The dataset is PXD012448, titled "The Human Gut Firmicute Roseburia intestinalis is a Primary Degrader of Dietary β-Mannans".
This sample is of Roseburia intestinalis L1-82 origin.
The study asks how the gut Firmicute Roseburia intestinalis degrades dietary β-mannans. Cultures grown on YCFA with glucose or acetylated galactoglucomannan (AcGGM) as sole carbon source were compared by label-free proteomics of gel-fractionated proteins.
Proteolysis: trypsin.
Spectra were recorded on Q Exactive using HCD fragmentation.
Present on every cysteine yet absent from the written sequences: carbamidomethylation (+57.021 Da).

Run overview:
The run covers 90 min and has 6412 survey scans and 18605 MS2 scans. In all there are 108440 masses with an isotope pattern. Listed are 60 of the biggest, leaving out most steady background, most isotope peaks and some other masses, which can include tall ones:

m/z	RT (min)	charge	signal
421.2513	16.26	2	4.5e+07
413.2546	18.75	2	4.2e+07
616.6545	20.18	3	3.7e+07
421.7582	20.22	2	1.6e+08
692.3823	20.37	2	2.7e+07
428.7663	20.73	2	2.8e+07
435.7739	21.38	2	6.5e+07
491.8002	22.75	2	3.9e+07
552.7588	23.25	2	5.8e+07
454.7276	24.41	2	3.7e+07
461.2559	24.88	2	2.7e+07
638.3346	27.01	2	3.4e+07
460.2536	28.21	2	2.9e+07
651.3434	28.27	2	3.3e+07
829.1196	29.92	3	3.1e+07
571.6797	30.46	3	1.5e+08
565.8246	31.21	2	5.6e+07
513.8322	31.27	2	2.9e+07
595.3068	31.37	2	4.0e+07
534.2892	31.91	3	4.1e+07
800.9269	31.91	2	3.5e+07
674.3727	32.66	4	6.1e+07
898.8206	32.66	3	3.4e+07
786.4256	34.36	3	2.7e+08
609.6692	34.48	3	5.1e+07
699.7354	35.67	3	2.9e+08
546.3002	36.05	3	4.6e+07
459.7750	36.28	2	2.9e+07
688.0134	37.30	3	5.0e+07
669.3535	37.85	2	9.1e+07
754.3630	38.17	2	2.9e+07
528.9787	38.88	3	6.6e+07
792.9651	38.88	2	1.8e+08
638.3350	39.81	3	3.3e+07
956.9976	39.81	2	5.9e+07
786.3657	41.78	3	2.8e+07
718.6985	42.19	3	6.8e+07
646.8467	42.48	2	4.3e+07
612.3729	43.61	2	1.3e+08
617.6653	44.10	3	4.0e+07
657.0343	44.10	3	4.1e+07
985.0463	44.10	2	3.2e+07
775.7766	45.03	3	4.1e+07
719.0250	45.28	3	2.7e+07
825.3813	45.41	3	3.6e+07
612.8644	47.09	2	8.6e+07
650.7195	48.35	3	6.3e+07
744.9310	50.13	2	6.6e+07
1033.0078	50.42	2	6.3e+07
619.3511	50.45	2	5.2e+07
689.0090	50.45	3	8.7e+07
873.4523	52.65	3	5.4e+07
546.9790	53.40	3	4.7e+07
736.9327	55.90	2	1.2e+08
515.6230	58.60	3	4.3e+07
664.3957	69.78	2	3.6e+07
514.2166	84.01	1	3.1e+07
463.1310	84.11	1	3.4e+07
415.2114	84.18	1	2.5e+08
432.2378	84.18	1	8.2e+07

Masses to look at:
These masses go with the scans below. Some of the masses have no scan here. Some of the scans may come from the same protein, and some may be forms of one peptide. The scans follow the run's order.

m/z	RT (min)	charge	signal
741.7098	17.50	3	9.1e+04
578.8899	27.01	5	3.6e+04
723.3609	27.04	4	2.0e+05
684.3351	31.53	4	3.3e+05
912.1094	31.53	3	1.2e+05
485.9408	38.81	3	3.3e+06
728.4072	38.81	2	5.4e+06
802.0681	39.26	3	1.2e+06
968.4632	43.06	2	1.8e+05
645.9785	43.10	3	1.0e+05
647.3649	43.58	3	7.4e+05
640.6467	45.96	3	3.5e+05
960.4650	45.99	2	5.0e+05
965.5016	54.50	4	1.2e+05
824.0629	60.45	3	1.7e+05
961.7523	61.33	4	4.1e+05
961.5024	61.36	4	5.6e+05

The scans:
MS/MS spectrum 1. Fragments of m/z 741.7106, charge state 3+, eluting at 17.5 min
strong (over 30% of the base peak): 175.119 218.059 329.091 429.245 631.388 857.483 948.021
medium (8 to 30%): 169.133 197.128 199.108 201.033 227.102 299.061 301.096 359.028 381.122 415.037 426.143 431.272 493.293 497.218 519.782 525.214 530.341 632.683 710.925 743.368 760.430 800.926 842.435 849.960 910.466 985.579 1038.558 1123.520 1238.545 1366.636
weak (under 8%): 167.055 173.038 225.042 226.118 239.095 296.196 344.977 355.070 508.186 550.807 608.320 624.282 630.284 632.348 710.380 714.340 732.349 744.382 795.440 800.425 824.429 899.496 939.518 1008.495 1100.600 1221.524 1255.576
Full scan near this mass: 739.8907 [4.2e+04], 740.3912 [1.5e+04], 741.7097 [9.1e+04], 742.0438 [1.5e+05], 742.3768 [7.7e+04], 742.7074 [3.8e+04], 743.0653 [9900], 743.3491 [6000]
Possible sequences:
#1 CGQ[-17.0265]PVVLRDDDKPETVQKR: 75%
Fragment assignments: 169.133 [internal-PV-CO], 175.119 [y1], 197.128 [internal-PV], 199.108 [internal-PE-CO], 218.059 [b2], 227.102 [internal-PE], 296.196 [internal-PVV], 301.096 [a3], 329.091 [b3], 426.143 [b4], 429.245 [y7^2+], 431.272 [y3], 493.293 [y8^2+], 497.218 [a5], 508.186 [b5-NH3], 525.214 [b5], 530.341 [y4], 550.807 [y9^2+], 608.320 [y10^2+], 624.282 [b6], 631.388 [y5], 632.348 [y16^3+], 732.349 [b13^2+], 760.430 [y6], 800.425 [y13^2+], 800.926 [y13^2+ M+1], 849.960 [y14^2+], 857.483 [y7], 899.496 [y15^2+], 948.021 [y16^2+], 985.579 [y8], 1008.495 [b9], 1100.600 [y9], 1123.520 [b10], 1221.524 [b11-NH3], 1238.545 [b11], 1366.636 [b12]

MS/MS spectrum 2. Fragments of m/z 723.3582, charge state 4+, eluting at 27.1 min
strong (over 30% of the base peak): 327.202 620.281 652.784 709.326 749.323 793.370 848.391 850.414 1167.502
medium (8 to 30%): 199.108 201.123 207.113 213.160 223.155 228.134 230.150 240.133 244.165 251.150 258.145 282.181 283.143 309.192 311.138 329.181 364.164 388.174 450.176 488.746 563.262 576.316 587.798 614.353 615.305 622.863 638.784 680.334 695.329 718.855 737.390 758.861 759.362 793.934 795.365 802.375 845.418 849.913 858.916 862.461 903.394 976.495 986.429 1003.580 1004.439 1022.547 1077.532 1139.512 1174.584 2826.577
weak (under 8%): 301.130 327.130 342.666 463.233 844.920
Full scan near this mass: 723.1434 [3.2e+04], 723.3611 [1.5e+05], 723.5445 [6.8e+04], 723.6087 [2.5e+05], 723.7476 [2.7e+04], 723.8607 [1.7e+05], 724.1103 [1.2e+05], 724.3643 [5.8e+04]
Possible sequences:
#1 RACLNCGATYHIVSIPTKVEGICDR: 99%
Fragment assignments: 199.108 [internal-PT], 201.123 [internal-SI], 213.160 [internal-IV], 223.155 [internal-HI-CO], 228.134 [internal-LN], 230.150 [internal-TK], 251.150 [internal-HI], 301.130 [internal-YH], 309.192 [internal-PTK-H2O], 327.202 [internal-PTK], 388.174 [b3], 450.176 [y3], 488.746 [y8^2+], 563.262 [y4], 587.798 [y10^2+], 615.305 [b5], 620.281 [y5], 652.784 [b11^2+], 709.326 [b12^2+], 718.855 [precursor-H2O^4+], 737.390 [y13^2+], 749.323 [y6], 758.861 [b13^2+], 759.362 [b13^2+ M+1], 793.370 [b14-H2O^2+], 793.934 [y14^2+], 802.375 [b14^2+], 848.391 [y7], 849.913 [b15-H2O^2+], 850.414 [b15-H2O^2+ M+1], 858.916 [b15^2+], 862.461 [y15^2+], 903.394 [b8], 976.495 [y8], 986.429 [b9-H2O], 1004.439 [b9], 1077.532 [y9], 1139.512 [a10], 1167.502 [b10], 1174.584 [y10]

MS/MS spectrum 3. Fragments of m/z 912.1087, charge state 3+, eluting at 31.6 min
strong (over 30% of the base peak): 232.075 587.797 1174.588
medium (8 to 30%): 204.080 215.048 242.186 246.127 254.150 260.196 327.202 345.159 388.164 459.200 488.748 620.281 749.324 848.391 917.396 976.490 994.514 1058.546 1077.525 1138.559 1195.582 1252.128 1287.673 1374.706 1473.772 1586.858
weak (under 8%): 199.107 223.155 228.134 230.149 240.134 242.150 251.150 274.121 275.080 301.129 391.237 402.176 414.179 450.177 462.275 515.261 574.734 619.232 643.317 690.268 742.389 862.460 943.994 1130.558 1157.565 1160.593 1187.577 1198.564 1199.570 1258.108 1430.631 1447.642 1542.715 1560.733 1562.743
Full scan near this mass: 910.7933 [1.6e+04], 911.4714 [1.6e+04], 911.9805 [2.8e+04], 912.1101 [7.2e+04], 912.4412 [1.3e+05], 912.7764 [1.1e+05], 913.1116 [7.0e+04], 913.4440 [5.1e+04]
Against scan 2, this peptide measures about 156.10 Da lighter. Recurring here: scan 2's y6, y7, y8, y8^2+, y9, y10, y10^2+ and y15^2+. Shifted by that mass, divided by the ion's charge: that scan's b3 to 232.075 (b2 here), b5 to 459.200 (b4 here), b11^2+ to 574.734 (b10^2+ here).
Possible sequences:
#1 ACLNCGATYHIVSIPTKVEGICDR: 99%
Fragment assignments: 199.107 [internal-PT], 204.080 [a2], 223.155 [internal-HI-CO], 228.134 [internal-LN], 230.149 [internal-TK], 232.075 [b2], 246.127 [internal-CL-CO], 251.150 [internal-HI], 274.121 [internal-CL], 275.080 [internal-NC], 301.129 [internal-YH], 327.202 [internal-PTK], 345.159 [b3], 388.164 [internal-CLN], 402.176 [internal-TYH], 450.177 [y3], 459.200 [b4], 488.748 [y8^2+], 515.261 [internal-TYHI], 574.734 [b10^2+], 587.797 [y10^2+], 619.232 [b5], 620.281 [y5], 749.324 [y6], 848.391 [y7], 862.460 [y15^2+], 943.994 [y16^2+], 976.490 [y8], 994.514 [y17^2+], 1058.546 [y19^2+], 1077.525 [y9], 1138.559 [y20^2+], 1157.565 [y10-NH3], 1174.588 [y10], 1195.582 [y21^2+], 1252.128 [y22^2+], 1287.673 [y11], 1374.706 [y12], 1447.642 [b13], 1473.772 [y13], 1542.715 [b14-H2O], 1560.733 [b14], 1586.858 [y14]

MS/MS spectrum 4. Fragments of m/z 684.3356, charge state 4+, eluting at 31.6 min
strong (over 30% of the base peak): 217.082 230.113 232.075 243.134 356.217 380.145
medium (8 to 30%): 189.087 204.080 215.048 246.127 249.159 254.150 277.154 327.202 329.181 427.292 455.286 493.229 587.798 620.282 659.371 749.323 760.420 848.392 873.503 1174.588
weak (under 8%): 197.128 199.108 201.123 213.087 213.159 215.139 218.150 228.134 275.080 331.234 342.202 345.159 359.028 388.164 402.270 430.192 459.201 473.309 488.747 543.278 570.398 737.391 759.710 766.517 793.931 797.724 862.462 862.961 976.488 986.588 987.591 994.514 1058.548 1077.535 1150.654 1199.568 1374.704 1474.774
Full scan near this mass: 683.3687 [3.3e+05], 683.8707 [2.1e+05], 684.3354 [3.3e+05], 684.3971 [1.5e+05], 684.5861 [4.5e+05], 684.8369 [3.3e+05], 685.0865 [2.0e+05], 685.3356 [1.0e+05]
The same neutral mass as scan 3, at another charge and at about the same time. Shared peaks include scan 3's y8^2+, y9, y10, y10^2+, y12, y15^2+, y17^2+ and y19^2+.
Possible sequences:
#1 ACLNCGATYHIVSIPTKVEGICDR: 99%
Fragment assignments: 204.080 [a2], 217.082 [y3-NH3^2+], 230.113 [internal-GAT], 232.075 [b2], 327.202 [internal-PTK], 345.159 [b3], 388.164 [internal-CLN], 459.201 [b4], 488.747 [y8^2+], 587.798 [y10^2+], 620.282 [y5], 737.391 [y13^2+], 749.323 [y6], 793.931 [y14^2+], 848.392 [y7], 862.462 [y15^2+], 862.961 [y15^2+ M+1], 976.488 [y8], 994.514 [y17^2+], 1058.548 [y19^2+], 1077.535 [y9], 1174.588 [y10], 1374.704 [y12]
Probable co-eluting peptide: SEYLLTGEAAIAK [z=2] - 218.150 [y2], 331.234 [y3], 380.145 [b3], 402.270 [y4], 473.309 [y5], 493.229 [b4], 659.371 [y7], 760.420 [y8], 873.503 [y9], 986.588 [y10]

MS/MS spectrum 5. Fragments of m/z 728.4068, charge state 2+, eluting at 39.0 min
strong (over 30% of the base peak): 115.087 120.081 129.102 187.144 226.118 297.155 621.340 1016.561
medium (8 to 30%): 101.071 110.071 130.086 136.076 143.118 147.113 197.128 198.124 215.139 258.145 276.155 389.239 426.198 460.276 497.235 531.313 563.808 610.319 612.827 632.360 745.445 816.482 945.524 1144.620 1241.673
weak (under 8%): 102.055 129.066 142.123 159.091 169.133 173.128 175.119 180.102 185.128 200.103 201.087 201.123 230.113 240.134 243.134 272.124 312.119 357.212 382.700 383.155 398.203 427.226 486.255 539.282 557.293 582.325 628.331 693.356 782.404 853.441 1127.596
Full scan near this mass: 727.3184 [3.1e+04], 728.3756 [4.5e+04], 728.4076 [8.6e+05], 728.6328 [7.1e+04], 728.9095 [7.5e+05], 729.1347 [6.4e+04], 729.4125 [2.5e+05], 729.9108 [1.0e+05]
Possible sequences:
#1 TIPQAEALTAALEK: 99%
Fragment assignments: 101.071 [immonium Q], 102.055 [immonium E], 129.102 [y1-H2O], 130.086 [y1-NH3], 147.113 [y1], 185.128 [internal-AL], 187.144 [a2], 197.128 [b2-H2O], 198.124 [internal-PQ-CO], 200.103 [internal-QA], 201.087 [internal-AE], 215.139 [b2], 226.118 [internal-PQ], 243.134 [internal-LE], 258.145 [y2-H2O], 272.124 [internal-AEA], 276.155 [y2], 297.155 [internal-PQA], 357.212 [internal-ALTA], 389.239 [y3], 426.198 [internal-PQAE], 460.276 [y4], 497.235 [internal-PQAEA], 531.313 [y5], 563.808 [y11-H2O^2+], 610.319 [internal-PQAEAL], 612.827 [y12-NH3^2+], 621.340 [y12^2+], 632.360 [y6], 693.356 [b7-H2O], 745.445 [y7], 816.482 [y8], 945.524 [y9], 1016.561 [y10], 1127.596 [y11-NH3], 1144.620 [y11], 1241.673 [y12]

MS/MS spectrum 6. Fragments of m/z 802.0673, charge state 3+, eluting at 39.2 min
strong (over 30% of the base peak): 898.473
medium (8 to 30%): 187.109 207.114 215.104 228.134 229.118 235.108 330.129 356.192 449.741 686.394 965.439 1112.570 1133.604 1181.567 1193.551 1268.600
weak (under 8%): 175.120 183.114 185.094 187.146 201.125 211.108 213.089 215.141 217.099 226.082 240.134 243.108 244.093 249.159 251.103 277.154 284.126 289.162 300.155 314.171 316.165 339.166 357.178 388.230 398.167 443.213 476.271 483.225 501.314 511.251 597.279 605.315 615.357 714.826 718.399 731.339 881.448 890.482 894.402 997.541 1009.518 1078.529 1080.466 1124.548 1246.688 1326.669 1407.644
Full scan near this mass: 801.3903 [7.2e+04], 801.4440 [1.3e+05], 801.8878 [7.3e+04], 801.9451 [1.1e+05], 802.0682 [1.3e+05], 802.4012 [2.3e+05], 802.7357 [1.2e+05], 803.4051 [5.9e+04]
Possible sequences:
#1 INEKMDYAIDVDVPDANIVNR: 99%
Fragment assignments: 175.120 [y1], 185.094 [internal-PD-CO], 187.109 [internal-DV-CO], 201.125 [internal-ID-CO], 207.114 [internal-YA-CO], 211.108 [b2-NH3], 213.089 [internal-PD], 215.104 [internal-DV], 226.082 [internal-NE-H2O], 228.134 [b2], 229.118 [internal-ID], 235.108 [internal-YA], 244.093 [internal-NE], 284.126 [internal-PDA], 289.162 [y2], 300.155 [internal-AID], 314.171 [internal-VDV], 330.129 [internal-DVD], 339.166 [b3-H2O], 357.178 [b3], 388.230 [y3], 398.167 [internal-PDAN], 443.213 [internal-IDVD], 449.741 [y8^2+], 483.225 [b8^2+], 501.314 [y4], 511.251 [internal-PDANI], 597.279 [b10^2+], 615.357 [y5], 686.394 [y6], 731.339 [b6], 881.448 [y8-NH3], 894.402 [b7], 898.473 [y8], 965.439 [b8], 997.541 [y9], 1078.529 [b9], 1112.570 [y10], 1193.551 [b10], 1326.669 [y12], 1407.644 [b12]
Probable co-eluting peptide: LNQIGSVSETLEAIK [z=2] - 356.192 [b3], 890.482 [y8], 1133.604 [y11], 1246.688 [y12]

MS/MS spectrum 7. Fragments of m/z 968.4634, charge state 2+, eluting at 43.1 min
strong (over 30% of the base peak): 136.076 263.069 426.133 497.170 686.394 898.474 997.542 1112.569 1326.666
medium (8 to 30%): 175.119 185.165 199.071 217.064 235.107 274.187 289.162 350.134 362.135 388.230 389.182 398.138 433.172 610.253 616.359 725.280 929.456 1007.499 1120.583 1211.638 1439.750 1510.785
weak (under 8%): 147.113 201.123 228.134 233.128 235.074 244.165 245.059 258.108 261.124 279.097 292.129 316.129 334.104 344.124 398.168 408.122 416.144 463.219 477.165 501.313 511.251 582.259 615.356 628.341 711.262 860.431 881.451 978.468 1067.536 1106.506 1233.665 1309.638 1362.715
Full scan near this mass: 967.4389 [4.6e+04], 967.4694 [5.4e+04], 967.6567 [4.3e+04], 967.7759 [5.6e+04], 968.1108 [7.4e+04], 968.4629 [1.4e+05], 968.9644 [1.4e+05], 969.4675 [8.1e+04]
Against scan 6, the neutral mass is about 468.27 Da lighter. Recurring here: scan 6's y3, y4, y5, y6, y8, y9, y10 and y12. Moved by the same mass: scan 6's b6 to 263.069 (b2 here), b7 to 426.133 (b3 here), b8 to 497.170 (b4 here), b9 to 610.253 (b5 here), b10 to 725.280 (b6 here).
Possible sequences:
#1 M[+15.9949]DYAIDVDVPDANIVNR: 99%
Fragment assignments: 136.076 [immonium Y], 175.119 [y1], 199.071 [b2-CH4SO], 228.134 [internal-NI], 235.074 [a2], 235.107 [internal-YA], 245.059 [b2-H2O], 263.069 [b2], 279.097 [internal-DY], 289.162 [y2], 350.134 [internal-DYA], 362.135 [b3-CH4SO], 388.230 [y3], 398.138 [a3], 398.168 [internal-PDAN], 408.122 [b3-H2O], 426.133 [b3], 433.172 [b4-CH4SO], 463.219 [internal-DYAI], 497.170 [b4], 501.313 [y4], 511.251 [internal-PDANI], 582.259 [a5], 610.253 [b5], 615.356 [y5], 686.394 [y6], 725.280 [b6], 881.451 [y8-NH3], 898.474 [y8], 997.542 [y9], 1112.569 [y10], 1211.638 [y11], 1309.638 [y12-NH3], 1326.666 [y12], 1439.750 [y13], 1510.785 [y14]

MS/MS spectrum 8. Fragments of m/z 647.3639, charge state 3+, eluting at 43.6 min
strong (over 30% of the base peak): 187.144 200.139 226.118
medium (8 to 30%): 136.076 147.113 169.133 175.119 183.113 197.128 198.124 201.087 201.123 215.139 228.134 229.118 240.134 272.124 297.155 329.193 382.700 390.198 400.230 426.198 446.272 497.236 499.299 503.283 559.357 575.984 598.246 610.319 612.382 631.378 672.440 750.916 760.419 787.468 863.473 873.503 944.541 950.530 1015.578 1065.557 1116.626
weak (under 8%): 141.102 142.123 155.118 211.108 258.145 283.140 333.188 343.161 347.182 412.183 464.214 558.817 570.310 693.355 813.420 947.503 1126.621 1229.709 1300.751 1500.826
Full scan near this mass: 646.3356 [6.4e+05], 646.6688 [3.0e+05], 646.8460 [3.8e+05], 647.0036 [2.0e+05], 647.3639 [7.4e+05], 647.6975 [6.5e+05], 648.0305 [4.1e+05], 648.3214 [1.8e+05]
Against scan 5, this peptide measures about 484.27 Da heavier. Recurring here: scan 5's b2 and y1. Shifted by that mass: scan 5's y2 to 760.419 (y6 here), y3 to 873.503 (y7 here), y4 to 944.541 (y8 here), y5 to 1015.578 (y9 here), y6 to 1116.626 (y10 here).
Possible sequences:
#1 TIPQAEALTAALEKINEK: 99%
Fragment assignments: 147.113 [y1], 187.144 [a2], 197.128 [b2-H2O], 215.139 [b2], 258.145 [y2-H2O], 272.124 [internal-AEA], 297.155 [internal-PQA], 390.198 [y3], 426.198 [internal-PQAE], 497.236 [internal-PQAEA], 503.283 [y4], 558.817 [y10^2+], 575.984 [y16^3+], 610.319 [internal-PQAEAL], 631.378 [y5], 693.355 [b7-H2O], 750.916 [y14^2+], 760.419 [y6], 863.473 [y16^2+], 873.503 [y7], 944.541 [y8], 1015.578 [y9], 1116.626 [y10], 1229.709 [y11], 1300.751 [y12], 1500.826 [y14]
Probable co-eluting peptide: NLDYDLIITGR [z=2] - 175.119 [y1], 228.134 [b2], 333.188 [y3], 343.161 [b3], 446.272 [y4], 559.357 [y5], 672.440 [y6], 787.468 [y7], 950.530 [y8], 1065.557 [y9]

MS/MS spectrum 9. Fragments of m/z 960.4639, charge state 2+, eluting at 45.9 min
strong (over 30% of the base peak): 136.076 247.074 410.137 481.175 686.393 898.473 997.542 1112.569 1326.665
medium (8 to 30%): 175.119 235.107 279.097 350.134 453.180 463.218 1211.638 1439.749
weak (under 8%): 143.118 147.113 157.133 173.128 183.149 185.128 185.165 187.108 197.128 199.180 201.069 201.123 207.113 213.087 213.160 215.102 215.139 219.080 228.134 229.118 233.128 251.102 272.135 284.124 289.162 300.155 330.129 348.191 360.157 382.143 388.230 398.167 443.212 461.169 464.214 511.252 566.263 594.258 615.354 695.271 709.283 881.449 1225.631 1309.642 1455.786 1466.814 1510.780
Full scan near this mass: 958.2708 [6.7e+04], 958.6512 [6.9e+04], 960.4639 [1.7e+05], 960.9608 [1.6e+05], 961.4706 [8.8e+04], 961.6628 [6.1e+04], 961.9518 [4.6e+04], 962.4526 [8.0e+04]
Compared with scan 7, the neutral mass is about 16.00 Da lighter. The peaks in common include scan 7's y6, y8, y9, y10, y11, y12, y13 and y14. Moved by the same mass: scan 7's b2 to 247.074, b3 to 410.137, b4 to 481.175, b5 to 594.258, b6 to 709.283.
Possible sequences:
#1 MDYAIDVDVPDANIVNR: 99%
Fragment assignments: 136.076 [immonium Y], 157.133 [internal-AI-CO], 175.119 [y1], 185.128 [internal-AI], 185.165 [internal-IV-CO], 187.108 [internal-DV-CO], 197.128 [internal-VP], 201.123 [internal-ID-CO], 207.113 [internal-YA-CO], 213.087 [internal-PD], 213.160 [internal-IV], 215.102 [internal-DV], 219.080 [a2], 228.134 [internal-NI], 229.118 [internal-ID], 235.107 [internal-YA], 247.074 [b2], 251.102 [internal-DY-CO], 272.135 [y2-NH3], 279.097 [internal-DY], 284.124 [internal-PDA], 289.162 [y2], 300.155 [internal-AID], 330.129 [internal-DVD], 348.191 [internal-YAI], 350.134 [internal-DYA], 382.143 [a3], 388.230 [y3], 398.167 [internal-PDAN], 410.137 [b3], 443.212 [internal-IDVD], 453.180 [a4], 463.218 [internal-DYAI], 481.175 [b4], 511.252 [internal-PDANI], 566.263 [a5], 594.258 [b5], 615.354 [y5], 686.393 [y6], 709.283 [b6], 881.449 [y8-NH3], 898.473 [y8], 997.542 [y9], 1112.569 [y10], 1211.638 [y11], 1309.642 [y12-NH3], 1326.665 [y12], 1439.749 [y13], 1510.780 [y14]

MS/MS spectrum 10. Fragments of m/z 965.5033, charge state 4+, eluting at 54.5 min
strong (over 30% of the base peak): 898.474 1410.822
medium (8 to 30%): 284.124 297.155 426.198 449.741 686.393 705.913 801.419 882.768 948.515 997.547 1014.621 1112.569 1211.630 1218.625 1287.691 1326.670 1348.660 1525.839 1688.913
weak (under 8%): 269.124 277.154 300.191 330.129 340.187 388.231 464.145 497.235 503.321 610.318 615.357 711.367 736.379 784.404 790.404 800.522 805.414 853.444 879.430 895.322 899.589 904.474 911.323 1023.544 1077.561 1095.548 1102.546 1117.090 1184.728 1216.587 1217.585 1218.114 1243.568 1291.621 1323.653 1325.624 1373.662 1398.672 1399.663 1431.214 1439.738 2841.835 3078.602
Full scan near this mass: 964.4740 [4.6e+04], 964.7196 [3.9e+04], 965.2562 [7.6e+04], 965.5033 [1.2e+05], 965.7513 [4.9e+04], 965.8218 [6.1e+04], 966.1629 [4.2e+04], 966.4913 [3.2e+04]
Possible sequences:
#1 TIPQAEALTAALEKINEKM[+15.9949]DYAIDVDVPDANIVNR via the M+2 peak: 85%
Fragment assignments: 284.124 [internal-PDA], 297.155 [internal-PQA], 330.129 [internal-DVD], 388.231 [y3], 426.198 [internal-PQAE], 449.741 [y8^2+], 497.235 [internal-PQAEA], 610.318 [internal-PQAEAL], 615.357 [y5], 686.393 [y6], 711.367 [b7], 784.404 [y7-NH3], 801.419 [y7], 898.474 [y8], 997.547 [y9], 1095.548 [y10-NH3], 1112.569 [y10], 1211.630 [y11], 1323.653 [b24^2+], 1326.670 [y12], 1431.214 [y25^2+], 1439.738 [y13]

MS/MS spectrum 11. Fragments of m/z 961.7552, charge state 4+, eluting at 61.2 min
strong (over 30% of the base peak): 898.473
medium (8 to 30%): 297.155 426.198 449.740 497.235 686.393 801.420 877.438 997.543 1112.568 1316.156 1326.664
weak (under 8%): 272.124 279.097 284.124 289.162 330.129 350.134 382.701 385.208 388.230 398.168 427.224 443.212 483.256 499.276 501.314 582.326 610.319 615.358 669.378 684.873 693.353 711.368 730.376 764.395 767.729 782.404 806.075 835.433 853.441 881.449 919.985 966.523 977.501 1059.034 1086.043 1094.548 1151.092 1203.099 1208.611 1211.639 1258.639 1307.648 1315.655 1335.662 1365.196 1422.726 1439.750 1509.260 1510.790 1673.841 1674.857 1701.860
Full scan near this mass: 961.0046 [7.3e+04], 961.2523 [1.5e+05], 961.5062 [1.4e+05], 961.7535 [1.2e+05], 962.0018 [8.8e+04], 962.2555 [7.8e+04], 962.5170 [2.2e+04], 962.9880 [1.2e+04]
Possible sequences:
#1 TIPQAEALTAALEKINEKMDYAIDVDVPDANIVNR via the M+3 peak: 75%
#2 TIPQAEALTAALEKIN[+0.9840]EKMDYAIDVDVPDANIVNR via the M+2 peak: 15%
Fragment assignments for the leading candidate: 272.124 [internal-AEA], 279.097 [internal-DY], 284.124 [internal-PDA], 289.162 [y2], 297.155 [internal-PQA], 330.129 [internal-DVD], 350.134 [internal-DYA], 385.208 [internal-AEAL], 388.230 [y3], 398.168 [internal-PDAN], 426.198 [internal-PQAE], 443.212 [internal-IDVD], 449.740 [y8^2+], 497.235 [internal-PQAEA], 499.276 [y9^2+], 501.314 [y4], 610.319 [internal-PQAEAL], 615.358 [y5], 686.393 [y6], 693.353 [b7-H2O], 711.368 [b7], 801.420 [y7], 881.449 [y8-NH3], 898.473 [y8], 997.543 [y9], 1094.548 [y10-H2O], 1112.568 [y10], 1211.639 [y11], 1326.664 [y12], 1365.196 [b25^2+], 1422.726 [b26^2+], 1439.750 [y13], 1509.260 [y27^2+], 1510.790 [y14], 1673.841 [y15], 1674.857 [y15 M+1]

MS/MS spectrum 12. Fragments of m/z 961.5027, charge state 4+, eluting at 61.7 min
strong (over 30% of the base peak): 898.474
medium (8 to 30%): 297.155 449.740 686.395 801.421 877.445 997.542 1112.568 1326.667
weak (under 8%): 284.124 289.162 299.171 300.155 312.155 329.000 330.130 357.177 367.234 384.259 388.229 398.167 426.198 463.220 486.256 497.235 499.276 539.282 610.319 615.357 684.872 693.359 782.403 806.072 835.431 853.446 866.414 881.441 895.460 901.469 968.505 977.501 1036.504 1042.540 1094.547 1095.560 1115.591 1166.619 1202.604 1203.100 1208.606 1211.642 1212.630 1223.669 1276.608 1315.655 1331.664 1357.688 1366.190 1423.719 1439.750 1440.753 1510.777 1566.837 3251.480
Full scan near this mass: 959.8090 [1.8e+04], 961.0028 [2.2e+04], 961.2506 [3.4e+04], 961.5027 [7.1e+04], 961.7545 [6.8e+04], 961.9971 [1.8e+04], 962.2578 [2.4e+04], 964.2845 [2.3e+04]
Possible sequences:
#1 TIPQAEALTAALEKINEKMDYAIDVDVPDANIVNR via the M+2 peak: 65%
#2 TIPQAEALTAALEKIN[+0.9840]EKMDYAIDVDVPDANIVNR via the M+1 peak: 25%
Fragment assignments for the leading candidate: 284.124 [internal-PDA], 289.162 [y2], 297.155 [internal-PQA], 299.171 [internal-ANI], 300.155 [internal-AID], 312.155 [internal-DVP], 330.130 [internal-DVD], 357.177 [internal-INE], 388.229 [y3], 398.167 [internal-PDAN], 426.198 [internal-PQAE], 449.740 [y8^2+], 463.220 [internal-DYAI], 497.235 [internal-PQAEA], 499.276 [y9^2+], 610.319 [internal-PQAEAL], 615.357 [y5], 686.395 [y6], 693.359 [b7-H2O], 801.421 [y7], 877.445 [b24^3+], 881.441 [y8-NH3], 898.474 [y8], 997.542 [y9], 1112.568 [y10], 1202.604 [y21^2+], 1203.100 [y21^2+ M+1], 1211.642 [y11], 1326.667 [y12], 1439.750 [y13], 1440.753 [y13 M+1], 1510.777 [y14]

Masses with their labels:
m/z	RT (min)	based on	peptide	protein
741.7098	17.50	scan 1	CGQ[-17.0265]PVVLRDDDKPETVQKR (uncertain)	adk, if the peptide is right
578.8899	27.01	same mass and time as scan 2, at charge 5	RACLNCGATYHIVSIPTKVEGICDR	adk
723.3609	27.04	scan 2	RACLNCGATYHIVSIPTKVEGICDR	adk
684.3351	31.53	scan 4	ACLNCGATYHIVSIPTKVEGICDR	adk
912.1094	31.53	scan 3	ACLNCGATYHIVSIPTKVEGICDR	adk
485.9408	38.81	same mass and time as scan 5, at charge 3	TIPQAEALTAALEK	adk
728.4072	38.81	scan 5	TIPQAEALTAALEK	adk
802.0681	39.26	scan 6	INEKMDYAIDVDVPDANIVNR	adk
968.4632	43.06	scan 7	M[+15.9949]DYAIDVDVPDANIVNR	adk
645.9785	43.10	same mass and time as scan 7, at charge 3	M[+15.9949]DYAIDVDVPDANIVNR	adk
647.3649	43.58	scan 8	TIPQAEALTAALEKINEK	adk
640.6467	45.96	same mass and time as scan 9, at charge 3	MDYAIDVDVPDANIVNR	adk
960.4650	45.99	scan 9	MDYAIDVDVPDANIVNR	adk
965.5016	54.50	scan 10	TIPQAEALTAALEKINEKM[+15.9949]DYAIDVDVPDANIVNR via the M+2 peak	adk
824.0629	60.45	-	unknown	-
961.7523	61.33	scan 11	TIPQAEALTAALEKINEKMDYAIDVDVPDANIVNR via the M+3 peak (uncertain)	adk
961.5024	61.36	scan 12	TIPQAEALTAALEKINEKMDYAIDVDVPDANIVNR via the M+2 peak (uncertain)	adk

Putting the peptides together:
- Scans 2, 3, 4, 5, 6, 7, 8, 9, 10, 11 and 12: 7 peptides of Adenylate kinase (adk, C7GCY3). These scans cover residues 89-123 and 128-152 of its 214 residues. Scan 1 may belong here too.